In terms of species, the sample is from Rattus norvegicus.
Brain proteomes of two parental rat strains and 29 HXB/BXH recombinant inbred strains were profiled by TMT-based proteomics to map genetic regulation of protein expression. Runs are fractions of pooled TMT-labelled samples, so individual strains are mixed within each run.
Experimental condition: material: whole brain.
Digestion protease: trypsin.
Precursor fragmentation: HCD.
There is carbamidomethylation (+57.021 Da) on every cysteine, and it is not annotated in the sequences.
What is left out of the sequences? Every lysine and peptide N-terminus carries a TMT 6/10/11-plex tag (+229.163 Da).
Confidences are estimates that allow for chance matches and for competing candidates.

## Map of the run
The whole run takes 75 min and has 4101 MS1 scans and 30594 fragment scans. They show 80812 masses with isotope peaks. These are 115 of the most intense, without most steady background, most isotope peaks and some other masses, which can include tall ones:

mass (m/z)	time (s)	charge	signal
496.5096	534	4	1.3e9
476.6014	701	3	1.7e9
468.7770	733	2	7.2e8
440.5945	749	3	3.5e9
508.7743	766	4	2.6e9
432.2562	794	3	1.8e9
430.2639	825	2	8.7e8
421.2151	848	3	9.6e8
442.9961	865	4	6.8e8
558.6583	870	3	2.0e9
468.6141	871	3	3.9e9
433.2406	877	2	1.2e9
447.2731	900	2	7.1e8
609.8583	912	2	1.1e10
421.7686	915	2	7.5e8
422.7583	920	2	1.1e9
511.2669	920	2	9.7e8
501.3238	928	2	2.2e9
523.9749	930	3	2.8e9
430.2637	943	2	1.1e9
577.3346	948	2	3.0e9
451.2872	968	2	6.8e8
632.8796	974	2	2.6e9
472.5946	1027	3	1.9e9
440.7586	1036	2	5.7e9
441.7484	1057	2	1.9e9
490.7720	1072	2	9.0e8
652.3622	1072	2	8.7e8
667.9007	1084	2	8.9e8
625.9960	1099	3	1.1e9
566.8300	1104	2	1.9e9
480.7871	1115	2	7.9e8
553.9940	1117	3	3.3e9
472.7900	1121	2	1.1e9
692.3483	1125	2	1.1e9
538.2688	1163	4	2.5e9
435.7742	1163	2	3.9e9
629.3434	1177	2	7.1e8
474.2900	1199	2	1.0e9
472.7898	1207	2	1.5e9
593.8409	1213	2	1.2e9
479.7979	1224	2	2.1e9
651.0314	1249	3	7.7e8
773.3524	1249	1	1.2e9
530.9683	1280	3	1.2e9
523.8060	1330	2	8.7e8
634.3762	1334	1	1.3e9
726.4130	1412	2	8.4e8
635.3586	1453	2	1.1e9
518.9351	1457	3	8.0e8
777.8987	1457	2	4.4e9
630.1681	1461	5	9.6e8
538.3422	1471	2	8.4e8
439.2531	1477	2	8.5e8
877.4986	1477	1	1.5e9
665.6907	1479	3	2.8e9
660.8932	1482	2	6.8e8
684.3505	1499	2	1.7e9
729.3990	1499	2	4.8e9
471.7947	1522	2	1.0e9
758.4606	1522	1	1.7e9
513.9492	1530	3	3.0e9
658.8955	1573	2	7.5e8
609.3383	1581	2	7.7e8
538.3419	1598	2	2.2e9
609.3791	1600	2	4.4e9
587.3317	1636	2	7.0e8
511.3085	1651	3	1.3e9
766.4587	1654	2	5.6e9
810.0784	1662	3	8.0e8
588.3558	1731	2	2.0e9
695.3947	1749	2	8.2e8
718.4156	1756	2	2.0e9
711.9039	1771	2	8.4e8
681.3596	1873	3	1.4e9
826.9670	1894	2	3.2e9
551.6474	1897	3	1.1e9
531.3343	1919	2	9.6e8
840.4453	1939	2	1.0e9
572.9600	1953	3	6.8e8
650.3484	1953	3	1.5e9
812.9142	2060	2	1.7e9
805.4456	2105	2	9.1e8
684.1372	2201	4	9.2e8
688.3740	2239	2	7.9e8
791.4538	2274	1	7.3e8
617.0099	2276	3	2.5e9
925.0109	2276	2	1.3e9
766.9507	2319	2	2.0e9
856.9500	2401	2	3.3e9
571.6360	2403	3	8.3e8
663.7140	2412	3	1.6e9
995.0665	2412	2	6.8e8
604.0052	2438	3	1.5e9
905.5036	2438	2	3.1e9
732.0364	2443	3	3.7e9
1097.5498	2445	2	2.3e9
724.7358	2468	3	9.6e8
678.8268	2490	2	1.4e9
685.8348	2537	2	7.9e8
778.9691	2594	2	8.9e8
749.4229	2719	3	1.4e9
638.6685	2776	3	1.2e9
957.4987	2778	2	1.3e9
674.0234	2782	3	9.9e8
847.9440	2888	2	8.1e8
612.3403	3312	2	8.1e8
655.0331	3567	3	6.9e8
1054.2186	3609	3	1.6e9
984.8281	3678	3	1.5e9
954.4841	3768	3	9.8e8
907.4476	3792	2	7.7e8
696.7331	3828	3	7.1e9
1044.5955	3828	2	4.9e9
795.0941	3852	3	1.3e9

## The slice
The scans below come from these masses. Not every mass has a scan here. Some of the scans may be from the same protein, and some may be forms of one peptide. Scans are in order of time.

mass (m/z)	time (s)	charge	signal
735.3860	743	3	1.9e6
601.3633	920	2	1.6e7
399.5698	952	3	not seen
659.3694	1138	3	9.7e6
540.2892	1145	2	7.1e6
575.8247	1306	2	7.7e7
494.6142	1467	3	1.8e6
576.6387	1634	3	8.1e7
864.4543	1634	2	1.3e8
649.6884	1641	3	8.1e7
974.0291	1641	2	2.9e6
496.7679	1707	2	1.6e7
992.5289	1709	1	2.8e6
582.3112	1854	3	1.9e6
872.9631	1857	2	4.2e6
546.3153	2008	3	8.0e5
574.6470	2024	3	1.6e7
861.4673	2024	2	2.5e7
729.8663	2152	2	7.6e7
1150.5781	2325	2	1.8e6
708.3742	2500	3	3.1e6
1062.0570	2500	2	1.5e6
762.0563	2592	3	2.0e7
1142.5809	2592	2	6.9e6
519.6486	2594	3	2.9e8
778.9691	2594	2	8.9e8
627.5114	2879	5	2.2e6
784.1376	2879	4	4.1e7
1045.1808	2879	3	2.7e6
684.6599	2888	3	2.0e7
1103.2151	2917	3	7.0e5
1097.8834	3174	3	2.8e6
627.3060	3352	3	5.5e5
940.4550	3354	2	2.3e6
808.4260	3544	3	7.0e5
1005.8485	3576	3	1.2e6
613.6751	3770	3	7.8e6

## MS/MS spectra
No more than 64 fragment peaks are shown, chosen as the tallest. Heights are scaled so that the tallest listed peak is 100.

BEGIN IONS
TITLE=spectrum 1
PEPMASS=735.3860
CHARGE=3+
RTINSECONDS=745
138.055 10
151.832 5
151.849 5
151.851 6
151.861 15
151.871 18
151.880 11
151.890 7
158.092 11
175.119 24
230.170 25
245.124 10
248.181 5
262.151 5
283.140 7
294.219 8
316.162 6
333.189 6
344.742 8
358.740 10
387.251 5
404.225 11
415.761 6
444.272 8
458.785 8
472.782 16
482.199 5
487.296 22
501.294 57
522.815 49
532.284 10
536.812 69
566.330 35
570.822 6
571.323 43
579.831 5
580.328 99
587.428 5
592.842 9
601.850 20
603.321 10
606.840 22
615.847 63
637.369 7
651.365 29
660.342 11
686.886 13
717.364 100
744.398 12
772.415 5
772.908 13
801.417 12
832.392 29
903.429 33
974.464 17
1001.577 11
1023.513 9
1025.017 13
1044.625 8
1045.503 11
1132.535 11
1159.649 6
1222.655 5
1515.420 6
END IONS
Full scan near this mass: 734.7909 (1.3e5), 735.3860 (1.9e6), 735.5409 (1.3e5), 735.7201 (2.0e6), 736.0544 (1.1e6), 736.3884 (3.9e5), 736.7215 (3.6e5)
What each peak is: {"717.364": "y(9)", "580.328": "b(9)²⁺", "536.812": "b(8)²⁺", "615.847": "b(10)²⁺", "501.294": "b(7)²⁺", "571.323": "b(9)-H2O²⁺", "903.429": "y(11)", "832.392": "y(10)", "651.365": "b(11)²⁺", "230.170": "whole tag", "175.119": "y(1)", "606.840": "b(10)-H2O²⁺", "974.464": "y(12)", "472.782": "b(6)²⁺", "772.908": "b(14)²⁺", "686.886": "b(12)²⁺", "801.417": "b(15)²⁺", "744.398": "b(13)²⁺", "660.342": "y(8)", "404.225": "y(4)", "1132.535": "y(14)", "158.092": "y(1)-NH3", "1045.503": "y(13)", "1001.577": "b(7)", "603.321": "y(7)", "358.740": "b(2)²⁺", "532.284": "y(6)", "245.124": "y(2)-NH3", "294.219": "b(1)²⁺", "444.272": "b(5)²⁺", "1159.649": "b(9)", "333.189": "y(3)", "316.162": "y(3)-NH3", "415.761": "b(4)²⁺", "262.151": "y(2)", "587.428": "b(1)", "387.251": "b(3)²⁺"}
Assignment: KEGGGGGASAAADGGAGAAASR
Estimated confidence: 0.99
Next best: none in contention
Protein: Kinase suppressor of ras 1 (Ksr1, A0A8I6AAT0)

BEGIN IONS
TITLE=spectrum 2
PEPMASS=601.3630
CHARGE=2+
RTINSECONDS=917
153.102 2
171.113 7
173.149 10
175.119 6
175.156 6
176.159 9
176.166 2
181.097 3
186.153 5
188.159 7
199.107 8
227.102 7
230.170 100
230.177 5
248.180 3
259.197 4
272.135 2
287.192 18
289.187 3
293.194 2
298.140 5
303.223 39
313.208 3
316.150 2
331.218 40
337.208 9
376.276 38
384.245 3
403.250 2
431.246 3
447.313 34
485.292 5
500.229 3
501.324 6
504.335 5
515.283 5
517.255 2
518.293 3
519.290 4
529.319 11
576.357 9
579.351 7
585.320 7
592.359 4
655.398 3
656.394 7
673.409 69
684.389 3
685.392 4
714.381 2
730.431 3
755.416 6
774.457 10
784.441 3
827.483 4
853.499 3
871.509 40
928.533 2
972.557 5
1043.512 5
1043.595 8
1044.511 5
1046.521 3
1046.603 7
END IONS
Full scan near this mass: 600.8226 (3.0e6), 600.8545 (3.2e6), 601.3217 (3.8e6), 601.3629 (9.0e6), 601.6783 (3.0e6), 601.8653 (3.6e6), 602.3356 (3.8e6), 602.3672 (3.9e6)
What each peak is: {"230.170": "whole tag", "673.409": "y(4)", "331.218": "b(1)", "871.509": "y(6)", "303.223": "a(1)", "376.276": "y(1)", "447.313": "y(2)", "529.319": "b(3)", "774.457": "y(5)", "337.208": "y(4)²⁺", "576.357": "y(3)", "199.107": "PT internal", "227.102": "PE internal", "171.113": "PT-CO internal", "755.416": "b(5)", "501.324": "a(3)", "298.140": "PEA internal", "592.359": "precursor-H2O²⁺", "655.398": "y(4)-H2O", "181.097": "PT-H2O internal", "853.499": "y(6)-H2O"}
Assignment: TPTPEAK
Estimated confidence: 0.99
Next best: none in contention
Protein: Serine/threonine-protein kinase WNK1 (Wnk1, Q9JIH7)
Looks chimeric with: GGSPGVPMNR/2 at m/z 600.82, with y(1) 175.119, b(3) 431.246, y(4) 517.255, b(5) 585.320, b(6) 684.389

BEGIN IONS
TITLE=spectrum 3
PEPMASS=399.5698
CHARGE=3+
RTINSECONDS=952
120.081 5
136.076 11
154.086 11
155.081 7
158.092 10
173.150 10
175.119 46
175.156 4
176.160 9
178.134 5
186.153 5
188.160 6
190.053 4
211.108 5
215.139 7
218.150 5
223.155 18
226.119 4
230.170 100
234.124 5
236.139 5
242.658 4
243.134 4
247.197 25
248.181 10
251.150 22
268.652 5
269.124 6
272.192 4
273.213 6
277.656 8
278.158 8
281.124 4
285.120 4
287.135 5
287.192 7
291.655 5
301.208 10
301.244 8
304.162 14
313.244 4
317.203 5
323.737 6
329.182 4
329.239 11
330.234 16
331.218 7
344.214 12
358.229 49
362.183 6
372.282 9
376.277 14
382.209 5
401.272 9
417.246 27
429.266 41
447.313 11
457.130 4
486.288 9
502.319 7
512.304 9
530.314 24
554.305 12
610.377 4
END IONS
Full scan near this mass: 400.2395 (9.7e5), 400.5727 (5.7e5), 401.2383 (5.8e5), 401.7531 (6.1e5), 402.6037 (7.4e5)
What each peak is: {"230.170": "whole tag", "358.229": "b(1)", "175.119": "y(1)", "429.266": "b(2)", "417.246": "y(3)", "530.314": "b(3)", "330.234": "a(1)", "304.162": "y(2)", "554.305": "y(4)", "158.092": "y(1)-NH3", "401.272": "a(2)", "512.304": "b(3)-H2O", "277.656": "y(4)²⁺", "502.319": "a(3)", "287.135": "y(2)-NH3", "268.652": "y(4)-H2O²⁺"}
Assignment: QATLHLER
Estimated confidence: 0.99
Next best: none in contention
Protein: Gasdermin E (Gsdme, F1MAG0)

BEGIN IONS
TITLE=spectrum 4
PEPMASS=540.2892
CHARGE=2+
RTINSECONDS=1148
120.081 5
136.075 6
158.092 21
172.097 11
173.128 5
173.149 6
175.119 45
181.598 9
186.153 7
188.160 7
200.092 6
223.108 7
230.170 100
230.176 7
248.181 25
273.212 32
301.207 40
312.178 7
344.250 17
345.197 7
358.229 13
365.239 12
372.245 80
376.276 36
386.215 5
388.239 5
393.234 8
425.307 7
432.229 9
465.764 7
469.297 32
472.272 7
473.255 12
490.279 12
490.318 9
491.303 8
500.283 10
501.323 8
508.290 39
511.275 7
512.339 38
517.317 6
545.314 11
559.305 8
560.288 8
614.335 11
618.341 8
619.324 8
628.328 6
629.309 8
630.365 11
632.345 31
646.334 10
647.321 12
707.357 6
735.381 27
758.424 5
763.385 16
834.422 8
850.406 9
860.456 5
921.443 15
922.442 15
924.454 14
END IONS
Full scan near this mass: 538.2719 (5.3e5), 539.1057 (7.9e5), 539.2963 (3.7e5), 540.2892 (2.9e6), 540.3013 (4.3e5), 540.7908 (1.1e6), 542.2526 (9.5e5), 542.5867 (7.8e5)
What each peak is: {"230.170": "whole tag", "175.119": "y(1)", "632.345": "b(4)", "735.381": "y(7)", "158.092": "y(1)-NH3", "763.385": "b(5)", "545.314": "b(3)", "614.335": "b(4)-H2O", "432.229": "b(2)", "834.422": "b(6)", "345.197": "b(1)", "517.317": "a(3)"}
Assignment: DSLSMAAR
Estimated confidence: 0.99
Next best: none in contention
Protein: Phosphoribosylformylglycinamidine synthase (Pfas, D4AB17)

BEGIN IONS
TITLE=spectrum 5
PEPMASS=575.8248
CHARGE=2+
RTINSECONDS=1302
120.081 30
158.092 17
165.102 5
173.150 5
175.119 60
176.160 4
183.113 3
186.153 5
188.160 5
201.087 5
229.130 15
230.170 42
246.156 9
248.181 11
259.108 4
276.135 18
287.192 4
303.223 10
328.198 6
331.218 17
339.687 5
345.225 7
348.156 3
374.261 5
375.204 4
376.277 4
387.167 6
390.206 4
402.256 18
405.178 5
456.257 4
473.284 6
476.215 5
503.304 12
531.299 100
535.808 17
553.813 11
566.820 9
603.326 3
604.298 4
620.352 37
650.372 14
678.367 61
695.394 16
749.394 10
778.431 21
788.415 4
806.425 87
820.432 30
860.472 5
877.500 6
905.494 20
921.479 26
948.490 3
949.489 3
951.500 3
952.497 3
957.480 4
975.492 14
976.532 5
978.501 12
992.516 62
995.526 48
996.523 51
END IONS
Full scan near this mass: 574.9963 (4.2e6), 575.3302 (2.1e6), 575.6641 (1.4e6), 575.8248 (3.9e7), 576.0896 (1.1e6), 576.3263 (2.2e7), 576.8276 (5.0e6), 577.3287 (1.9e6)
What each peak is: {"531.299": "b(3)", "806.425": "b(5)", "678.367": "b(4)", "175.119": "y(1)", "230.170": "whole tag", "620.352": "y(5)", "120.081": "imm(F)", "820.432": "y(7)", "778.431": "a(5)", "905.494": "b(6)", "276.135": "FQ internal", "402.256": "b(2)", "158.092": "y(1)-NH3", "331.218": "b(1)", "229.130": "y(2)-NH3", "650.372": "a(4)", "503.304": "a(3)", "749.394": "y(6)", "303.223": "a(1)", "566.820": "precursor-H2O²⁺", "246.156": "y(2)", "345.225": "y(3)", "328.198": "y(3)-NH3", "473.284": "y(4)", "877.500": "a(6)", "387.167": "EFQ-H2O internal", "405.178": "EFQ internal", "201.087": "AE internal", "976.532": "b(7)", "374.261": "a(2)", "476.215": "AEFQ internal", "375.204": "y(6)²⁺", "788.415": "b(5)-H2O", "456.257": "y(4)-NH3", "348.156": "AEF internal", "603.326": "y(5)-NH3"}
Assignment: TAEFQVAR
Estimated confidence: 0.99
Next best: none in contention
Protein: Phenylalanine--tRNA ligase beta subunit (Farsb, Q68FT7)

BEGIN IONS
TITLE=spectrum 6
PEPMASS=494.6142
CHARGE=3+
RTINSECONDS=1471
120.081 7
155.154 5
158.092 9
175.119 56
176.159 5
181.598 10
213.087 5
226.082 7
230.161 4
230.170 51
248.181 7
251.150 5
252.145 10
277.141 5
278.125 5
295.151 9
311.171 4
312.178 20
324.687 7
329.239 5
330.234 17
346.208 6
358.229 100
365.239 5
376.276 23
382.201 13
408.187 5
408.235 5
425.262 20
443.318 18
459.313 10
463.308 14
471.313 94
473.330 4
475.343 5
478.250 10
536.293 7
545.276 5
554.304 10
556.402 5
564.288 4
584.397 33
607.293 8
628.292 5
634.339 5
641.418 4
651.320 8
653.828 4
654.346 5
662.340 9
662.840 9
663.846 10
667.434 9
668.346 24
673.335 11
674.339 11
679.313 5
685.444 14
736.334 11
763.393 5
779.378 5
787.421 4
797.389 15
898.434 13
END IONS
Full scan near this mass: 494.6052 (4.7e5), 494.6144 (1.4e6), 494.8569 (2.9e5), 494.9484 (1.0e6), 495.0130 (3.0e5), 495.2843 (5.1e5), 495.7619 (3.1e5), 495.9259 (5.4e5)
What each peak is: {"358.229": "b(1)", "471.313": "b(2)", "175.119": "y(1)", "230.170": "whole tag", "584.397": "b(3)", "668.346": "y(5)", "425.262": "y(3)", "312.178": "y(2)", "443.318": "a(2)", "330.234": "a(1)", "797.389": "y(6)", "685.444": "b(4)", "898.434": "y(7)", "554.304": "y(4)", "295.151": "y(2)-NH3", "158.092": "y(1)-NH3", "667.434": "b(4)-H2O", "651.320": "y(5)-NH3", "536.293": "y(4)-H2O", "251.150": "LH internal", "556.402": "a(3)", "779.378": "y(6)-H2O", "408.235": "y(3)-NH3"}
Assignment: QLLTENELHR
Estimated confidence: 0.99
Next best: none in contention
Protein: Protein HEXIM1 (Hexim1, Q5M9G1)

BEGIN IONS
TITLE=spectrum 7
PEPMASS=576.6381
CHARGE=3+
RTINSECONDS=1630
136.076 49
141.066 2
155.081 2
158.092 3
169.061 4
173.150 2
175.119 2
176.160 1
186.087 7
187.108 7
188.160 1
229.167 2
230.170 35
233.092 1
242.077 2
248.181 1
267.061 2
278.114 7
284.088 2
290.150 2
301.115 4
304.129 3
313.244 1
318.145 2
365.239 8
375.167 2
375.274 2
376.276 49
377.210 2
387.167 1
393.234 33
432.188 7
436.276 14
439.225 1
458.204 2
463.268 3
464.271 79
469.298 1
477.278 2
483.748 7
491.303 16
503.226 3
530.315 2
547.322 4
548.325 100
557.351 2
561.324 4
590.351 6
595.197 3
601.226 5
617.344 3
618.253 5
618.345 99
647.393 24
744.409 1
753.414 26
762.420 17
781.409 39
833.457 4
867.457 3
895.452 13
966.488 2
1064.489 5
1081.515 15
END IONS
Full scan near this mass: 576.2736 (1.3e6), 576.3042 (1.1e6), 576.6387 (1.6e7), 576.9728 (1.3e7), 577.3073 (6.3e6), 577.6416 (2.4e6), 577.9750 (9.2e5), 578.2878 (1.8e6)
What each peak is: {"548.325": "y(3)", "618.345": "b(4)", "464.271": "b(2)", "376.276": "y(1)", "136.076": "imm(Y)", "781.409": "b(5)", "230.170": "whole tag", "393.234": "b(1)", "753.414": "a(5)", "647.393": "y(4)", "762.420": "y(5)", "491.303": "y(2)", "1081.515": "b(8)", "436.276": "a(2)", "895.452": "b(6)", "365.239": "a(1)", "278.114": "YN internal", "432.188": "PGYN internal", "186.087": "NA internal", "590.351": "a(4)", "618.253": "PGYNAD internal", "1064.489": "b(8)-NH3", "301.115": "NAD internal", "561.324": "b(3)", "833.457": "y(6)", "503.226": "PGYNA internal", "158.092": "NA-CO internal", "867.457": "a(6)", "155.081": "PG internal", "530.315": "y(3)-H2O", "966.488": "b(7)", "318.145": "PGY internal", "744.409": "y(5)-H2O"}
Assignment: YAPGYNADVGDK
Estimated confidence: 0.99
Next best: none in contention
Protein: NADH dehydrogenase [ubiquinone] 1 alpha subcomplex subunit 10, mitochondrial (Ndufa10, Q561S0)

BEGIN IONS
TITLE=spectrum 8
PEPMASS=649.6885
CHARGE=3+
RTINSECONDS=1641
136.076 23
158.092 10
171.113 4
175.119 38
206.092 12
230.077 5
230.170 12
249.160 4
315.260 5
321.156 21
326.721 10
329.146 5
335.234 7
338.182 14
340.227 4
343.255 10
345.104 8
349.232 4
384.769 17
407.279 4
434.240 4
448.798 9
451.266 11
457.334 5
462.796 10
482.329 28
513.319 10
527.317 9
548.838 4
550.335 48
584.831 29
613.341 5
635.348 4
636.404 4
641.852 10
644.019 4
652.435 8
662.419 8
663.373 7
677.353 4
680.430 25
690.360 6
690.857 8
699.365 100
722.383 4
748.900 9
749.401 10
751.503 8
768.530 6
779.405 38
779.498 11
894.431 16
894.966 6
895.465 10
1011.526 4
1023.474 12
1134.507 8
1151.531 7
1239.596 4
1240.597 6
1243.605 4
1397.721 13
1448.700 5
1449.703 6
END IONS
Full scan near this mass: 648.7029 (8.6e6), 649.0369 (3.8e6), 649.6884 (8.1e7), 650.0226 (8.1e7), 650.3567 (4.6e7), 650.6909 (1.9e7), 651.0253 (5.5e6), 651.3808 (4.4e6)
What each peak is: {"699.365": "b(11)²⁺", "550.335": "y(4)", "779.405": "y(7)", "175.119": "y(1)", "584.831": "b(8)²⁺", "482.329": "b(2)-NH3", "680.430": "b(4)-NH3", "136.076": "imm(Y)", "321.156": "y(2)-NH3", "894.431": "y(8)", "338.182": "y(2)", "1397.721": "b(11)", "230.170": "whole tag", "1023.474": "y(9)", "451.266": "y(3)", "779.498": "b(5)-NH3", "462.796": "b(6)²⁺", "158.092": "y(1)-NH3", "343.255": "b(1)", "749.401": "b(12)²⁺ 13C", "641.852": "b(10)²⁺", "748.900": "b(12)²⁺", "527.317": "b(7)²⁺", "1134.507": "y(10)-NH3", "690.857": "b(11)-NH3²⁺", "345.104": "DGGD internal", "1151.531": "y(10)", "690.360": "b(11)-H2O²⁺", "1449.703": "y(13) 13C", "230.077": "DGG internal", "1448.700": "y(13)", "329.146": "GGDV internal", "613.341": "b(9)²⁺", "315.260": "a(1)", "722.383": "y(6)", "340.227": "b(4)-H2O²⁺", "349.232": "b(4)²⁺", "434.240": "y(3)-NH3", "644.019": "precursor-NH3³⁺"}
Assignment: IRPTVQEDGGDVIYR
Estimated confidence: 0.99
Next best: none in contention
Protein: NFU1 iron-sulfur cluster scaffold homolog, mitochondrial (Nfu1, D3ZA85)

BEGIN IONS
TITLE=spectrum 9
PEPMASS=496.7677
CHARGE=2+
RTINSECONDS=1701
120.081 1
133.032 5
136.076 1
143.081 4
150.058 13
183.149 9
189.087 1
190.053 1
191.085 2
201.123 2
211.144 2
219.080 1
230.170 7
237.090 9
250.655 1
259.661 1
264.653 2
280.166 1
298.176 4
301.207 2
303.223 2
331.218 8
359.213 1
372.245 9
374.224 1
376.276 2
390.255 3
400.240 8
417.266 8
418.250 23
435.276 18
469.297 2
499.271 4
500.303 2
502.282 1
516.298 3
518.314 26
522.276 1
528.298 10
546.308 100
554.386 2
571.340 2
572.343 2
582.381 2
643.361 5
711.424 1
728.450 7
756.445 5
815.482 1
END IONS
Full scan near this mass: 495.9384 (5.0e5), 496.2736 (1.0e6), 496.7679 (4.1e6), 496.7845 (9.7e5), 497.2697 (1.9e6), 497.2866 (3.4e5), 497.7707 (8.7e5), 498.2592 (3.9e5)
What each peak is: {"546.308": "b(3)", "518.314": "a(3)", "418.250": "b(2)", "150.058": "y(1)", "528.298": "b(3)-H2O", "183.149": "PL-CO internal", "237.090": "y(2)", "331.218": "b(1)", "400.240": "b(2)-H2O", "230.170": "whole tag", "728.450": "a(5)", "643.361": "b(4)", "756.445": "b(5)", "298.176": "PLS internal", "390.255": "a(2)", "211.144": "PL internal", "303.223": "a(1)", "201.123": "LS internal", "219.080": "y(2)-H2O", "280.166": "PLS-H2O internal"}
Assignment: TSQPLSM
Estimated confidence: 0.99
Next best: none in contention
Protein: Histidine--tRNA ligase, cytoplasmic (Hars1, Q4QQV4)

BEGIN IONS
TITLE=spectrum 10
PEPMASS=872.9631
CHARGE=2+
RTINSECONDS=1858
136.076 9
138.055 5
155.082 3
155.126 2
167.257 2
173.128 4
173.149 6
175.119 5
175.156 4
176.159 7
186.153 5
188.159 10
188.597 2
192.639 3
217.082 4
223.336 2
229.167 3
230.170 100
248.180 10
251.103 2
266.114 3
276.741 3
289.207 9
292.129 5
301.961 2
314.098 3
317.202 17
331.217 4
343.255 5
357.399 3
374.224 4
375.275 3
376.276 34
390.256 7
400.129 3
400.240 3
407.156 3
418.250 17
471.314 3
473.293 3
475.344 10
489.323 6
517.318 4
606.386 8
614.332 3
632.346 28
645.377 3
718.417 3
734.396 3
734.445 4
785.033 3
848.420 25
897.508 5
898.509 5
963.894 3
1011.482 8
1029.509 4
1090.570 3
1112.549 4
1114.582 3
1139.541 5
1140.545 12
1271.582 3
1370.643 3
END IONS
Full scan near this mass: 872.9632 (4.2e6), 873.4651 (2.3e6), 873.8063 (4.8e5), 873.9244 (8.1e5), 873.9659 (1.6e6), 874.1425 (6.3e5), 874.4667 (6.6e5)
What each peak is: {"230.170": "whole tag", "376.276": "y(1)", "632.346": "b(4)", "848.420": "b(6)", "418.250": "b(2)", "317.202": "b(1)", "475.344": "y(2)", "136.076": "imm(Y)", "289.207": "a(1)", "606.386": "y(3)", "1011.482": "b(7)", "390.256": "a(2)", "489.323": "a(3)", "292.129": "YQ internal", "898.509": "y(5) 13C", "1139.541": "b(8)", "897.508": "y(5)", "734.445": "y(4)", "517.318": "b(3)", "217.082": "DT internal", "400.240": "b(2)-H2O", "614.332": "b(4)-H2O", "407.156": "DYQ internal"}
Assignment: STVDTDYQMVK
Estimated confidence: 0.99
Next best: none in contention
Protein: Adenosine deaminase (Ada, Q920P6)

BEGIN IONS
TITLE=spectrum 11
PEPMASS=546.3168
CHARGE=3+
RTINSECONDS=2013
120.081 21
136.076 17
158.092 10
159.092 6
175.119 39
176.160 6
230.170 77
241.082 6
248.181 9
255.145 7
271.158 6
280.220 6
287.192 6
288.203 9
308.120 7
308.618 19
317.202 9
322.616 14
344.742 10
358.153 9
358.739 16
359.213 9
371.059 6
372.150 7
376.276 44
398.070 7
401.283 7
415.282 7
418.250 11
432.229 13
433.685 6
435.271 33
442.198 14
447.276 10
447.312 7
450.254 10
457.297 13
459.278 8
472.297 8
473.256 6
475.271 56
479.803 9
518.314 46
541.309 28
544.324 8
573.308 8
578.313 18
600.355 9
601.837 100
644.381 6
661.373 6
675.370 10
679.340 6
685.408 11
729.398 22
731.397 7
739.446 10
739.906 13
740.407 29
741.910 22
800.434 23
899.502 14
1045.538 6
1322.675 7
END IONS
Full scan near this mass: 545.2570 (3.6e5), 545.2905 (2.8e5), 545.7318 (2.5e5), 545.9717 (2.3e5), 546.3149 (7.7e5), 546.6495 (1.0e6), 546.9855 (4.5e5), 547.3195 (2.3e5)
What each peak is: {"601.837": "b(6)²⁺", "230.170": "whole tag", "175.119": "y(1)", "435.271": "y(3)", "120.081": "imm(F)", "358.739": "b(2)²⁺", "418.250": "y(3)-NH3", "158.092": "y(1)-NH3", "675.370": "b(7)²⁺", "288.203": "y(2)", "479.803": "b(4)²⁺", "544.324": "b(5)²⁺", "415.282": "b(3)²⁺", "679.340": "y(5)"}
Assignment: KELEEDFIR
Estimated confidence: 0.99
Next best: none in contention
Protein: Coactosin-like protein (Cotl1, B0BNA5)

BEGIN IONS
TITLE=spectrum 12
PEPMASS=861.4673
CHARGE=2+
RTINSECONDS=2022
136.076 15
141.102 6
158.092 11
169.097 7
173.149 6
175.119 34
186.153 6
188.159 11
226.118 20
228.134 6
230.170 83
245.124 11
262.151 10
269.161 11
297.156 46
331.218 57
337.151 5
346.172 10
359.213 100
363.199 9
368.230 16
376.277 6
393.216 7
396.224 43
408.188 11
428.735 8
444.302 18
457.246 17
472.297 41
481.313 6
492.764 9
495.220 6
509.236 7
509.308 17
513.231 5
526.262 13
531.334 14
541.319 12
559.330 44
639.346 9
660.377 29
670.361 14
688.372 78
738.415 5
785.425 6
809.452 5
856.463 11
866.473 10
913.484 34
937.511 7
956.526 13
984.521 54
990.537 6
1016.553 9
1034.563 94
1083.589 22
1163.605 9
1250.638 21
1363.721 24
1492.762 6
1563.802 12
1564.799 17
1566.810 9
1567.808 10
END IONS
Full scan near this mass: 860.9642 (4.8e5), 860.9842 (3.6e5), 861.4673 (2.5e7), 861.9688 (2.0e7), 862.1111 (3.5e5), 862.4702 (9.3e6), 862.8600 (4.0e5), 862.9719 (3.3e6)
What each peak is: {"359.213": "b(1)", "1034.563": "y(10)", "230.170": "whole tag", "688.372": "b(4)", "331.218": "a(1)", "984.521": "b(8)", "297.156": "PAGA internal", "559.330": "b(3)", "396.224": "y(7)-H2O²⁺", "472.297": "b(2)", "175.119": "y(1)", "913.484": "b(7)", "660.377": "a(4)", "1363.721": "y(13)", "1083.589": "b(9)", "1250.638": "y(12)", "226.118": "PAG internal", "444.302": "a(2)", "509.308": "PAGAVI internal", "136.076": "imm(Y)", "531.334": "a(3)", "670.361": "b(4)-H2O", "956.526": "a(8)", "526.262": "y(4)", "541.319": "b(3)-H2O", "856.463": "b(6)", "245.124": "y(2)-NH3", "158.092": "y(1)-NH3", "866.473": "y(8)", "262.151": "y(2)", "346.172": "y(3)-NH3", "639.346": "y(5)", "1163.605": "y(11)", "363.199": "y(3)", "1016.553": "y(10)-H2O", "937.511": "y(9)", "509.236": "y(4)-NH3", "169.097": "PA internal", "785.425": "b(5)", "141.102": "PA-CO internal", "228.134": "GAV internal", "809.452": "y(7)", "738.415": "y(6)"}
Assignment: ELSEPAGAVIYTSR
Estimated confidence: 0.99
Next best: none in contention
Protein: Phosphoribosylformylglycinamidine synthase (Pfas, D4AB17)

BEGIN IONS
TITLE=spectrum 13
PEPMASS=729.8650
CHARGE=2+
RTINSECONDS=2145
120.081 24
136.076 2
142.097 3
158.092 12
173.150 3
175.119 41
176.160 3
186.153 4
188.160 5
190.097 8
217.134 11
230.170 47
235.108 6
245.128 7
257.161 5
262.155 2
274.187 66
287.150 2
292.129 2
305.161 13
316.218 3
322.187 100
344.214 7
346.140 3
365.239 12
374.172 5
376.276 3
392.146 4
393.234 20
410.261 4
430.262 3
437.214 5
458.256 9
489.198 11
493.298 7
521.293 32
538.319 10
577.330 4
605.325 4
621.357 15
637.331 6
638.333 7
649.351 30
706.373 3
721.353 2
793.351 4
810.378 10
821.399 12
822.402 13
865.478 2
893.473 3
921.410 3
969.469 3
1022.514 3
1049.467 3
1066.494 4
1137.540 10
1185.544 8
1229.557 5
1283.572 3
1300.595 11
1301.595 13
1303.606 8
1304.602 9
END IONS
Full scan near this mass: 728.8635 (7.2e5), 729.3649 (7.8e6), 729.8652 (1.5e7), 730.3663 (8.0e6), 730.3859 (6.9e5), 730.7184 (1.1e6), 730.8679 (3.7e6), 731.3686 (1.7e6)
What each peak is: {"322.187": "y(2)", "230.170": "whole tag", "175.119": "y(1)", "521.293": "b(2)", "649.351": "b(3)", "120.081": "imm(F)", "393.234": "b(1)", "621.357": "a(3)", "305.161": "y(2)-NH3", "365.239": "a(1)", "158.092": "y(1)-NH3", "217.134": "PF-CO internal", "489.198": "PFED internal", "810.378": "y(6)", "1137.540": "b(7)", "245.128": "PF internal", "493.298": "a(2)", "437.214": "y(3)", "374.172": "PFE internal", "1066.494": "y(8)", "793.351": "y(6)-NH3", "392.146": "FED internal", "1049.467": "y(8)-NH3", "893.473": "b(5)", "921.410": "y(7)-NH3", "1022.514": "b(6)", "136.076": "imm(Y)", "721.353": "precursor-NH3²⁺", "865.478": "a(5)"}
Assignment: YQQPFEDFR
Estimated confidence: 0.99
Next best: none in contention
Protein: 1-phosphatidylinositol 4,5-bisphosphate phosphodiesterase gamma-1 (Plcg1, P10686)
Looks chimeric with: NNFTDFTDVR/2 at m/z 729.36, with y(2) 274.187, b(2) 458.256, b(3) 605.325, y(5) 637.331, b(4) 706.373, b(5) 821.399

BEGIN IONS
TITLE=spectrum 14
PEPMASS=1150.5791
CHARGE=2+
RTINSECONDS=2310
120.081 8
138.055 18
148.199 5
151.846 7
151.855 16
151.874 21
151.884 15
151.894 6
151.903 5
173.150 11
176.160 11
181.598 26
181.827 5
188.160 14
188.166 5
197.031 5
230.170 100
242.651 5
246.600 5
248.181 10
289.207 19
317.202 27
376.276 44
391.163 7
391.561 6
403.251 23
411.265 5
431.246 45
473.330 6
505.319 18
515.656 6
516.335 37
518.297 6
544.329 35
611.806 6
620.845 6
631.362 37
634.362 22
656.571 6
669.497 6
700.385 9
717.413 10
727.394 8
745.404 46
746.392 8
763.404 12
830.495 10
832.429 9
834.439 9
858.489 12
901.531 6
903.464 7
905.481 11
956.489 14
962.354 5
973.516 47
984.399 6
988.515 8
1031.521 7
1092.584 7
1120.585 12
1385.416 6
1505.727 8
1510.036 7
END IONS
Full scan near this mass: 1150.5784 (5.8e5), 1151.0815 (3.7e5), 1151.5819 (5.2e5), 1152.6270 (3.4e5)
What each peak is: {"230.170": "whole tag", "973.516": "b(7)", "745.404": "b(5)", "431.246": "b(2)", "376.276": "y(1)", "631.362": "b(4)", "516.335": "a(3)", "544.329": "b(3)", "317.202": "b(1)", "403.251": "a(2)", "634.362": "y(3)", "289.207": "a(1)", "505.319": "y(2)", "956.489": "b(7)-NH3", "763.404": "y(4)", "858.489": "b(6)", "1120.585": "b(8)", "905.481": "y(6)", "830.495": "a(6)", "717.413": "a(5)", "834.439": "y(5)", "988.515": "y(7)-CH4SO", "120.081": "imm(F)", "727.394": "b(5)-H2O", "1092.584": "a(8)", "391.163": "DFQ internal"}
Assignment: SNLSNIDFQM(+15.99)AAEEEK
Estimated confidence: 0.99
Next best: none in contention
Protein: Adenylosuccinate lyase (Adsl, A6HSY1)

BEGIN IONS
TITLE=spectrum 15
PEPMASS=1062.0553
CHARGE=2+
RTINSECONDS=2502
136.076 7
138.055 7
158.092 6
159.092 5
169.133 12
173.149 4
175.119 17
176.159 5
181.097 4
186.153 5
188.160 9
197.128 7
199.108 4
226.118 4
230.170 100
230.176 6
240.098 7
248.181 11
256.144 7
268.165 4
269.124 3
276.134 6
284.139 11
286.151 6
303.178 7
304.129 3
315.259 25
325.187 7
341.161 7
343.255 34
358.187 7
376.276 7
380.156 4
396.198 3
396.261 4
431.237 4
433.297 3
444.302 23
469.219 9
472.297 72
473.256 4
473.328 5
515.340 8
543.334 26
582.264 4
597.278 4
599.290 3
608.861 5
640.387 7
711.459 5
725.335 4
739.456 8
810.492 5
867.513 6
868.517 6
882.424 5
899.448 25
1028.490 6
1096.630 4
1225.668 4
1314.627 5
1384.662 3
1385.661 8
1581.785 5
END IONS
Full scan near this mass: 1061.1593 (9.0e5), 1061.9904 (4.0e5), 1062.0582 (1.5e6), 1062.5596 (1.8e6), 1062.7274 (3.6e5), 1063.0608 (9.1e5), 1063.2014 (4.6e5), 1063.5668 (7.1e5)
What each peak is: {"230.170": "whole tag", "472.297": "b(2)", "343.255": "b(1)", "543.334": "b(3)", "315.259": "a(1)", "899.448": "y(7)", "444.302": "a(2)", "175.119": "y(1)", "169.133": "PV-CO internal", "284.139": "PW internal", "469.219": "PWGQ internal", "515.340": "a(3)", "739.456": "b(5)", "303.178": "y(2)", "325.187": "PVAG internal", "197.128": "PV internal", "341.161": "PWG internal", "640.387": "b(4)", "256.144": "PW-CO internal", "868.517": "b(7) 13C", "867.513": "b(7)", "158.092": "y(1)-NH3", "286.151": "y(2)-NH3", "1028.490": "y(8)", "882.424": "y(7)-NH3", "711.459": "a(5)", "810.492": "b(6)", "159.092": "imm(W)", "268.165": "APV internal", "431.237": "y(3)", "725.335": "PWGQQQ internal", "597.278": "PWGQQ internal", "599.290": "y(5)-NH3", "1384.662": "y(12)"}
Assignment: LEAPVAGVEEPWGQQQR
Estimated confidence: 0.99
Next best: none in contention
Protein: Protein HEXIM1 (Hexim1, Q5M9G1)

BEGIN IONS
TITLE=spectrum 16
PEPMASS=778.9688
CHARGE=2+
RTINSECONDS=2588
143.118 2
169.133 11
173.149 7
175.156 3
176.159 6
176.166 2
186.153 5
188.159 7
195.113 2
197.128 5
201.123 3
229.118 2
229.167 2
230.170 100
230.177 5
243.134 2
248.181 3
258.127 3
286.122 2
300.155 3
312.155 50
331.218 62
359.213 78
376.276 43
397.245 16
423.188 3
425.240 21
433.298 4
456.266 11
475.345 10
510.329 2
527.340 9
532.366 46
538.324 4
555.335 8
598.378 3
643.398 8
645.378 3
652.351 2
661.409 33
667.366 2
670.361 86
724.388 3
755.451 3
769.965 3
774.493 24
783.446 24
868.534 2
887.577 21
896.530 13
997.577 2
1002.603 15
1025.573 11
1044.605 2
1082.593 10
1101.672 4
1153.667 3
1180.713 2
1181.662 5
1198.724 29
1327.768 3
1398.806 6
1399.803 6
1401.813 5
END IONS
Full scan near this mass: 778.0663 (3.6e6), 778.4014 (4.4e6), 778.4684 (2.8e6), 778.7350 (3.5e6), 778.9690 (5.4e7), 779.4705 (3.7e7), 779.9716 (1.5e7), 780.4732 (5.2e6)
What each peak is: {"230.170": "whole tag", "670.361": "b(4)", "359.213": "b(1)", "331.218": "a(1)", "312.155": "PVD internal", "532.366": "y(3)", "376.276": "y(1)", "661.409": "y(4)", "1198.724": "y(9)", "774.493": "y(5)", "783.446": "b(5)", "887.577": "y(6)", "425.240": "PVDI internal", "1002.603": "y(7)", "896.530": "b(6)", "1025.573": "b(7)", "456.266": "b(2)", "169.133": "PV-CO internal", "1082.593": "b(8)", "475.345": "y(2)", "527.340": "a(3)", "555.335": "b(3)", "643.398": "y(4)-H2O", "197.128": "PV internal", "1181.662": "b(9)", "538.324": "PVDII internal", "1101.672": "y(8)", "201.123": "DI-CO internal", "755.451": "a(5)", "769.965": "precursor-H2O²⁺", "300.155": "IEG internal", "1153.667": "a(9)", "667.366": "PVDIIE internal", "868.534": "a(6)", "997.577": "a(7)", "652.351": "b(4)-H2O", "229.118": "DI internal", "1180.713": "y(9)-H2O", "243.134": "IE internal"}
Assignment: EPVDIIEGVK
Estimated confidence: 0.99
Next best: none in contention
Protein: Succinate--CoA ligase [ADP-forming] subunit beta, mitochondrial (Sucla2, A0A8I6A1U8)

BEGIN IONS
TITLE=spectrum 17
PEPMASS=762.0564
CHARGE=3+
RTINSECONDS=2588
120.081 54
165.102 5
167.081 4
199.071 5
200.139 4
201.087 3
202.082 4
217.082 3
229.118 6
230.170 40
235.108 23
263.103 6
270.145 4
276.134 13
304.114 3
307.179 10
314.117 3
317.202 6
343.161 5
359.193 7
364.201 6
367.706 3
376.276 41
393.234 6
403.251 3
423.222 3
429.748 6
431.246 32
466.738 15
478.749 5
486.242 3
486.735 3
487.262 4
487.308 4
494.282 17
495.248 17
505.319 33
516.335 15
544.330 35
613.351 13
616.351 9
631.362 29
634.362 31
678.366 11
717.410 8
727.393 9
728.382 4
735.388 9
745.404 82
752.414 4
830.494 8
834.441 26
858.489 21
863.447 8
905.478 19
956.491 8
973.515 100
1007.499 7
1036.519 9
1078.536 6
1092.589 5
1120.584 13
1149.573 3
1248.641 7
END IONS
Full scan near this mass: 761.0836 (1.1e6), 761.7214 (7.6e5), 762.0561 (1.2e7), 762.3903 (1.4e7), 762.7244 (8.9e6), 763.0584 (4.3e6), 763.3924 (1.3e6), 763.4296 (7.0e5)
Compared with scan 14, this peptide measures about 16.00 Da lighter. Shared peaks include scan 14's b(6), b(7), b(8), y(1), y(2), y(3), y(5) and y(6).
What each peak is: {"973.515": "b(7)", "745.404": "b(5)", "120.081": "imm(F)", "376.276": "y(1)", "230.170": "whole tag", "544.330": "b(3)", "505.319": "y(2)", "431.246": "b(2)", "634.362": "y(3)", "631.362": "b(4)", "834.441": "y(5)", "235.108": "DF-CO internal", "858.489": "b(6)", "905.478": "y(6)", "516.335": "a(3)", "276.134": "FQ internal", "1120.584": "b(8)", "613.351": "b(4)-H2O", "1036.519": "y(7)", "727.393": "b(5)-H2O", "616.351": "y(3)-H2O", "830.494": "a(6)", "717.410": "a(5)", "956.491": "b(7)-NH3", "1248.641": "b(9)", "263.103": "DF internal", "317.202": "b(1)", "229.118": "ID internal", "343.161": "NID internal", "1092.589": "a(8)", "487.308": "y(2)-H2O", "728.382": "b(5)-NH3", "202.082": "SN internal", "403.251": "a(2)", "201.087": "AE internal"}
Assignment: SNLSNIDFQMAAEEEK
Estimated confidence: 0.99
Next best: none in contention
Protein: Adenylosuccinate lyase (Adsl, A6HSY1)

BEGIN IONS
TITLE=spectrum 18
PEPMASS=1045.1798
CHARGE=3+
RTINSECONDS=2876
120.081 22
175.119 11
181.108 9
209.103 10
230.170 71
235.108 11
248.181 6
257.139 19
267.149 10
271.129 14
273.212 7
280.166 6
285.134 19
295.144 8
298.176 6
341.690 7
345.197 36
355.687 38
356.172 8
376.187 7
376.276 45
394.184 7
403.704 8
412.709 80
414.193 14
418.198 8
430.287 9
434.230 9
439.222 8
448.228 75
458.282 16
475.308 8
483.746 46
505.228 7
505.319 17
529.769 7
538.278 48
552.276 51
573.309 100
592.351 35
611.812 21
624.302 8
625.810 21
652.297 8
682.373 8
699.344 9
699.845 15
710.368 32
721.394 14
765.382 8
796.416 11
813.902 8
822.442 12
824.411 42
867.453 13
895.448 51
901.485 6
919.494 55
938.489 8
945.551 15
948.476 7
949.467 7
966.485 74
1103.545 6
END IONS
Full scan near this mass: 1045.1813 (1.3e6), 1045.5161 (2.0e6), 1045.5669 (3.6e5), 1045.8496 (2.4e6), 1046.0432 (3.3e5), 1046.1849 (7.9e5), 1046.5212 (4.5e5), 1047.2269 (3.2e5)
What each peak is: {"573.309": "b(3)", "412.709": "b(5)²⁺", "448.228": "b(6)²⁺", "966.485": "b(7)", "230.170": "whole tag", "919.494": "y(6)", "552.276": "b(8)²⁺", "895.448": "b(6)", "483.746": "b(7)²⁺", "376.276": "y(1)", "824.411": "b(5)", "355.687": "b(4)²⁺", "345.197": "b(1)", "592.351": "y(3)", "710.368": "b(4)", "120.081": "imm(F)", "625.810": "b(9)²⁺", "257.139": "HF-CO internal", "285.134": "HF internal", "505.319": "y(2)", "458.282": "b(2)", "699.845": "b(10)²⁺ 13C", "721.394": "y(4)", "867.453": "a(6)", "822.442": "y(5)", "796.416": "a(5)", "209.103": "AH internal", "267.149": "FF-CO internal", "430.287": "a(2)", "699.344": "b(10)²⁺", "181.108": "AH-CO internal", "356.172": "AHF internal", "682.373": "a(4)", "938.489": "a(7)", "295.144": "FF internal", "403.704": "b(5)-H2O²⁺", "439.222": "b(6)-H2O²⁺", "394.184": "HNAA internal", "949.467": "b(7)-NH3", "376.187": "FLD internal", "948.476": "b(7)-H2O", "505.228": "LDFE internal", "1103.545": "b(8)", "901.485": "y(6)-H2O"}
Assignment: DIDHNAAHFFLDFENAQPTESEK
Estimated confidence: 0.99
Next best: none in contention
Protein: Similar to 0910001A06Rik protein (Predicted), isoform CRA_b (Cyrib, A6HRP7)

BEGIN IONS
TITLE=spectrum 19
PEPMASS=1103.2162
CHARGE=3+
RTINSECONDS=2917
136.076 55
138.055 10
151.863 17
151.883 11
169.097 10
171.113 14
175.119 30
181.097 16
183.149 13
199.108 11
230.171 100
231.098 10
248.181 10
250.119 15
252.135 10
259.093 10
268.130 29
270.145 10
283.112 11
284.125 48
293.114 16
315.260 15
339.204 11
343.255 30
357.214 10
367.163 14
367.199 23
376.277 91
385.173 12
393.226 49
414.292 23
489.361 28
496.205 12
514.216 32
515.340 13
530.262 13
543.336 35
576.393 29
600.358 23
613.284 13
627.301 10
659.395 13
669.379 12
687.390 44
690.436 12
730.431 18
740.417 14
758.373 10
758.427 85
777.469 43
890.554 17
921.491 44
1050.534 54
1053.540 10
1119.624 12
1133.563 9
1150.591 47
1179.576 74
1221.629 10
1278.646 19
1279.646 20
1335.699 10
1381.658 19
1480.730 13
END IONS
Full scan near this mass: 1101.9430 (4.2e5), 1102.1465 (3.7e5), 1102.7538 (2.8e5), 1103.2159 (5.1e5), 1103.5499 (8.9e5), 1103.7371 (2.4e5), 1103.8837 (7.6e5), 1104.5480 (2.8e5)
What each peak is: {"230.171": "whole tag", "376.277": "y(1)", "758.427": "b(6)", "1179.576": "b(9)", "136.076": "imm(Y)", "1050.534": "b(8)", "921.491": "b(7)", "687.390": "b(5)", "777.469": "y(5)", "543.336": "b(3)", "343.255": "b(1)", "576.393": "y(3)", "489.361": "y(2)", "414.292": "b(2)", "600.358": "b(4)", "1279.646": "b(10) 13C", "1278.646": "b(10)", "730.431": "a(6)", "890.554": "y(6)", "293.114": "YE internal", "181.097": "PT-H2O internal", "315.260": "a(1)", "171.113": "PT-CO internal", "740.417": "b(6)-H2O", "659.395": "a(5)", "515.340": "a(3)", "690.436": "y(4)", "1119.624": "y(8)", "669.379": "b(5)-H2O", "199.108": "PT internal", "1335.699": "y(10)", "231.098": "EE-CO internal", "259.093": "EE internal"}
Assignment: LAEGSAYEEVPTSVM(+15.99)YSENDISNSIK
Estimated confidence: 0.99
Next best: none in contention
Protein: 1-phosphatidylinositol 4,5-bisphosphate phosphodiesterase gamma-1 (Plcg1, P10686)

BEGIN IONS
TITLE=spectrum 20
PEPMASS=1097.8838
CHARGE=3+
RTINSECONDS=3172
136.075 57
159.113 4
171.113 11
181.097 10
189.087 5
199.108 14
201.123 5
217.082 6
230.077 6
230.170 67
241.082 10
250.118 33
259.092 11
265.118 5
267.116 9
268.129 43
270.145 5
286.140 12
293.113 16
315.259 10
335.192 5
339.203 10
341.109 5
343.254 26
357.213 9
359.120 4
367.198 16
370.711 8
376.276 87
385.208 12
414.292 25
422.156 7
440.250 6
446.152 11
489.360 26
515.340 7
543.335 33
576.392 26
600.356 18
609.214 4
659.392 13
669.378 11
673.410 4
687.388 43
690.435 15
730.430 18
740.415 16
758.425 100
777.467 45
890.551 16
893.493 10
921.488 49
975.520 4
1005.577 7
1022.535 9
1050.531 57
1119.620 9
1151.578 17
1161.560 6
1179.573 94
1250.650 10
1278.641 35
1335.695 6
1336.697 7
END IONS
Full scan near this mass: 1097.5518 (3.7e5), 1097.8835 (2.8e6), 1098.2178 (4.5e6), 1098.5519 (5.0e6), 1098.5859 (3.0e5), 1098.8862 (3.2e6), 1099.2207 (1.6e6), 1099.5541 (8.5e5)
Against scan 19, the neutral mass is about 16.00 Da lighter. Shared peaks include scan 19's y(1), y(2), y(3), y(4), y(5), y(6), y(8) and y(10).
What each peak is: {"758.425": "b(6)", "1179.573": "b(9)", "376.276": "y(1)", "230.170": "whole tag", "1050.531": "b(8)", "136.075": "imm(Y)", "921.488": "b(7)", "777.467": "y(5)", "268.129": "PTS-H2O internal", "687.388": "b(5)", "1278.641": "b(10)", "543.335": "b(3)", "576.392": "y(3)", "343.254": "b(1)", "489.360": "y(2)", "414.292": "b(2)", "730.430": "a(6)", "600.356": "b(4)", "1151.578": "a(9)", "293.113": "YE internal", "890.551": "y(6)", "740.415": "b(6)-H2O", "690.435": "y(4)", "199.108": "PT internal", "659.392": "a(5)", "286.140": "PTS internal", "385.208": "VPTS internal", "259.092": "EE internal", "669.378": "b(5)-H2O", "171.113": "PT-CO internal", "446.152": "SEND internal", "315.259": "a(1)", "893.493": "a(7)", "241.082": "EE-H2O internal", "181.097": "PT-H2O internal", "1250.650": "a(10)", "1119.620": "y(8)", "1022.535": "a(8)", "1005.577": "y(7)", "515.340": "a(3)", "422.156": "YEE internal", "1336.697": "y(10) 13C", "217.082": "SE internal", "1161.560": "b(9)-H2O", "1335.695": "y(10)", "230.077": "ND internal", "341.109": "END-H2O internal", "265.118": "YE-CO internal", "201.123": "IS internal", "189.087": "TS internal", "673.410": "y(4)-NH3", "359.120": "END internal"}
Assignment: LAEGSAYEEVPTSVMYSENDISNSIK
Estimated confidence: 0.99
Next best: none in contention
Protein: 1-phosphatidylinositol 4,5-bisphosphate phosphodiesterase gamma-1 (Plcg1, P10686)

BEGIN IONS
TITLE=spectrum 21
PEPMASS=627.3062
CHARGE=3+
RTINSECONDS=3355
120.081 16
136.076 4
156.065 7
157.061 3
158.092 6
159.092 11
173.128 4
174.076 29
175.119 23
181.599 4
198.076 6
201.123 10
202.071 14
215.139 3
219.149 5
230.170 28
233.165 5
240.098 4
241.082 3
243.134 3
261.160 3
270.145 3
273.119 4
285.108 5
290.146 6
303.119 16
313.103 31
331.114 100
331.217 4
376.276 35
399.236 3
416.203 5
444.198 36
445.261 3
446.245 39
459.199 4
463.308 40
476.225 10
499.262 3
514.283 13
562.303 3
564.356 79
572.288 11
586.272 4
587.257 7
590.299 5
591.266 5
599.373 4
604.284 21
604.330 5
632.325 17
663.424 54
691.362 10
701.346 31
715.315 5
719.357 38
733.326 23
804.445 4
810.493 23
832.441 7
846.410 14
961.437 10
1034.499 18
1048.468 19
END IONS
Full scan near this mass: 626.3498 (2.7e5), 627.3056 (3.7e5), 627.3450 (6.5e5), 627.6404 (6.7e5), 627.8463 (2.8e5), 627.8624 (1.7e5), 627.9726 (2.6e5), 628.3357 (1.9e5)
What each peak is: {"446.245": "b(2)", "719.357": "b(4)", "701.346": "b(4)-H2O", "230.170": "whole tag", "175.119": "y(1)", "733.326": "y(5)", "604.284": "y(4)", "1048.468": "y(8)", "1034.499": "b(7)", "632.325": "b(3)", "846.410": "y(6)", "159.092": "imm(W)", "961.437": "y(7)", "476.225": "y(3)", "691.362": "a(4)", "587.257": "y(4)-NH3", "832.441": "b(5)", "290.146": "y(2)", "158.092": "y(1)-NH3", "715.315": "y(5)-H2O", "604.330": "a(3)", "273.119": "y(2)-NH3", "331.217": "b(1)", "459.199": "y(3)-NH3", "804.445": "a(5)", "586.272": "y(4)-H2O"}
Assignment: TDWSLSDLEQWDR
Estimated confidence: 0.99
Next best: none in contention
Protein: Phosphatidylinositol 3-kinase regulatory subunit beta (Pik3r2, A6KA00)

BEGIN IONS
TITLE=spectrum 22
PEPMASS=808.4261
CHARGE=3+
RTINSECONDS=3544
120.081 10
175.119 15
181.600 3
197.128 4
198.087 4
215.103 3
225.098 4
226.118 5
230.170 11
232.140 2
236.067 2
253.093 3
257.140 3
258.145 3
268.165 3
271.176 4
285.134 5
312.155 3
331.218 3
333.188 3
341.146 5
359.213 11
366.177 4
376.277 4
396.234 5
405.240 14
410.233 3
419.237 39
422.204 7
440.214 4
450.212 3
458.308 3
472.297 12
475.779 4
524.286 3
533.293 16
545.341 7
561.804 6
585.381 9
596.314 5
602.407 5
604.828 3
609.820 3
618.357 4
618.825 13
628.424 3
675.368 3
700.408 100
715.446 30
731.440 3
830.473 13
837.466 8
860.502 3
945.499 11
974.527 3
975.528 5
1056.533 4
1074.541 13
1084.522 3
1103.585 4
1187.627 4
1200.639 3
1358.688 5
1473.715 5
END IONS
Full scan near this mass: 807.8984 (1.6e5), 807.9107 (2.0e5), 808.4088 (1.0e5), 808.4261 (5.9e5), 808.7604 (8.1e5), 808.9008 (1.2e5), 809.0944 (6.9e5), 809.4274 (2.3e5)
What each peak is: {"700.408": "b(4)", "419.237": "b(5)²⁺", "715.446": "y(7)", "533.293": "b(7)²⁺", "175.119": "y(1)", "618.825": "b(9)²⁺", "830.473": "y(8)", "1074.541": "y(10)", "472.297": "b(2)", "359.213": "b(1)", "230.170": "whole tag", "945.499": "y(9)", "585.381": "b(3)", "837.466": "b(5)", "545.341": "y(5)", "561.804": "b(8)²⁺", "1473.715": "y(14)", "1358.688": "y(13)", "475.779": "b(6)²⁺", "271.176": "y(2)-NH3", "366.177": "LDH internal", "225.098": "DH-CO internal", "1187.627": "y(11)", "1056.533": "y(10)-H2O", "258.145": "GLS internal", "458.308": "y(4)", "410.233": "b(5)-H2O²⁺", "331.218": "a(1)", "253.093": "DH internal", "609.820": "b(9)-H2O²⁺", "524.286": "b(7)-H2O²⁺", "675.368": "b(10)²⁺"}
Assignment: EILDHLDGNLEDDGLSGLLR
Estimated confidence: 0.99
Next best: none in contention
Protein: Ubiquitin carboxyl-terminal hydrolase 34 (Usp34, A0A8I5ZVK3)

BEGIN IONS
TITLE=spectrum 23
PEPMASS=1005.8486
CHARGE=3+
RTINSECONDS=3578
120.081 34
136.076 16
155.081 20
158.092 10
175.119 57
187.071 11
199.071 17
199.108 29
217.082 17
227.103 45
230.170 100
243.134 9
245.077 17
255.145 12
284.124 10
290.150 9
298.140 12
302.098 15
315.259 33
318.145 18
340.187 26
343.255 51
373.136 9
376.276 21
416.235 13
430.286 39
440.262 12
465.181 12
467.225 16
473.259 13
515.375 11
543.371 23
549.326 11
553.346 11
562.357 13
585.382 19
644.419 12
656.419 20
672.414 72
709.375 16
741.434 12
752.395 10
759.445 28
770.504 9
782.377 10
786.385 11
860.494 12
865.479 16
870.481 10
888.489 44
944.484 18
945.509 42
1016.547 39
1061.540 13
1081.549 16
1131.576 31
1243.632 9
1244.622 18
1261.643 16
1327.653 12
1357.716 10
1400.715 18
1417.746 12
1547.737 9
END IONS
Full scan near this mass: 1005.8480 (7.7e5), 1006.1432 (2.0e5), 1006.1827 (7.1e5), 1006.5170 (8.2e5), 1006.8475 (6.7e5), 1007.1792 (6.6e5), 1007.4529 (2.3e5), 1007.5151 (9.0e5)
What each peak is: {"230.170": "whole tag", "175.119": "y(1)", "343.255": "b(1)", "315.259": "a(1)", "656.419": "b(4)", "585.382": "b(3)", "136.076": "imm(Y)", "1327.653": "y(11)-H2O", "440.262": "y(4)", "255.145": "y(2)-NH3", "553.346": "y(5)", "158.092": "y(1)-NH3"}
Assignment: LIEAIEQAELDSECYSRPELPAPR
Estimated confidence: 0.90
Next best: none in contention
Protein: Phosphatidylinositol 3-kinase regulatory subunit beta (Pik3r2, A6KA00)

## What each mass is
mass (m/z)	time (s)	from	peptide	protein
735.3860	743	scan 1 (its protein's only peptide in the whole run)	KEGGGGGASAAADGGAGAAASR	Ksr1 (rests on one peptide)
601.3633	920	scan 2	TPTPEAK	Wnk1
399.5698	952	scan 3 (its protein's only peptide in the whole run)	QATLHLER	Gsdme (rests on one peptide)
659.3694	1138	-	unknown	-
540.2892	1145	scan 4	DSLSMAAR	Pfas
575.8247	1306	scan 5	TAEFQVAR	Farsb
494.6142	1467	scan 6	QLLTENELHR	Hexim1
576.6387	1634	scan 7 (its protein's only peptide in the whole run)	YAPGYNADVGDK	Ndufa10 (rests on one peptide)
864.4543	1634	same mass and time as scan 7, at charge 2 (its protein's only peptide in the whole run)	YAPGYNADVGDK	Ndufa10 (rests on one peptide)
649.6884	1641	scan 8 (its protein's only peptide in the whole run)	IRPTVQEDGGDVIYR	Nfu1 (rests on one peptide)
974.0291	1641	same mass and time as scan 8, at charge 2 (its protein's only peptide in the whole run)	IRPTVQEDGGDVIYR	Nfu1 (rests on one peptide)
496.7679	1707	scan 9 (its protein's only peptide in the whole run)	TSQPLSM	Hars1 (rests on one peptide)
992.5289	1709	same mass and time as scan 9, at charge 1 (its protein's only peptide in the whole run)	TSQPLSM	Hars1 (rests on one peptide)
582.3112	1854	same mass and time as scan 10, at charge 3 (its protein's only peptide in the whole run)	STVDTDYQMVK	Ada (rests on one peptide)
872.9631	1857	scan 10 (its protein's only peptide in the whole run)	STVDTDYQMVK	Ada (rests on one peptide)
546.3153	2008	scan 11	KELEEDFIR	Cotl1
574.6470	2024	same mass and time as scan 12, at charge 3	ELSEPAGAVIYTSR	Pfas
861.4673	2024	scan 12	ELSEPAGAVIYTSR	Pfas
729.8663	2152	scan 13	YQQPFEDFR	Plcg1
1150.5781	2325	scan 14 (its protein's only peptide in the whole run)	SNLSNIDFQM(+15.99)AAEEEK	Adsl (rests on one peptide)
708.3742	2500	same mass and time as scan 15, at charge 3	LEAPVAGVEEPWGQQQR	Hexim1
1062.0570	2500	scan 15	LEAPVAGVEEPWGQQQR	Hexim1
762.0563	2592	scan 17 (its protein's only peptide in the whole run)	SNLSNIDFQMAAEEEK	Adsl (rests on one peptide)
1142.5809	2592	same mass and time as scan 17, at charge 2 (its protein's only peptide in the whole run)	SNLSNIDFQMAAEEEK	Adsl (rests on one peptide)
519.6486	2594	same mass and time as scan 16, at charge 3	EPVDIIEGVK	Sucla2
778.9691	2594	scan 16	EPVDIIEGVK	Sucla2
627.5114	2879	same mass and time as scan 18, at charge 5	DIDHNAAHFFLDFENAQPTESEK	Cyrib
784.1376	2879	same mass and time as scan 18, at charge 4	DIDHNAAHFFLDFENAQPTESEK	Cyrib
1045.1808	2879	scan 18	DIDHNAAHFFLDFENAQPTESEK	Cyrib
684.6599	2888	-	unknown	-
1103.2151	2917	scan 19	LAEGSAYEEVPTSVM(+15.99)YSENDISNSIK	Plcg1
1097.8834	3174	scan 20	LAEGSAYEEVPTSVMYSENDISNSIK	Plcg1
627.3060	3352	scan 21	TDWSLSDLEQWDR	Pik3r2
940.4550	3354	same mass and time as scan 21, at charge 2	TDWSLSDLEQWDR	Pik3r2
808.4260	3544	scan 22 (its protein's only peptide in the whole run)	EILDHLDGNLEDDGLSGLLR	Usp34 (rests on one peptide)
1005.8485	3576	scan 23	LIEAIEQAELDSECYSRPELPAPR	Pik3r2
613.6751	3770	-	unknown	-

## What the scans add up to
- Scans 4 and 12: 2 peptides of Phosphoribosylformylglycinamidine synthase (Pfas, D4AB17). These scans cover residues 528-541 and 803-810 of its 1337 residues.
- Scans 6 and 15: 2 peptides of Protein HEXIM1 (Hexim1, Q5M9G1). These scans cover residues 127-143 and 335-344 of its 356 residues.
- Scans 13, 19 and 20: 2 peptides of 1-phosphatidylinositol 4,5-bisphosphate phosphodiesterase gamma-1 (Plcg1, P10686). These scans cover residues 466-491 and 1253-1261 of its 1290 residues.
- Scans 21 and 23: 2 peptides of Phosphatidylinositol 3-kinase regulatory subunit beta (Pik3r2, A6KA00). These scans cover residues 131-167 of its 722 residues.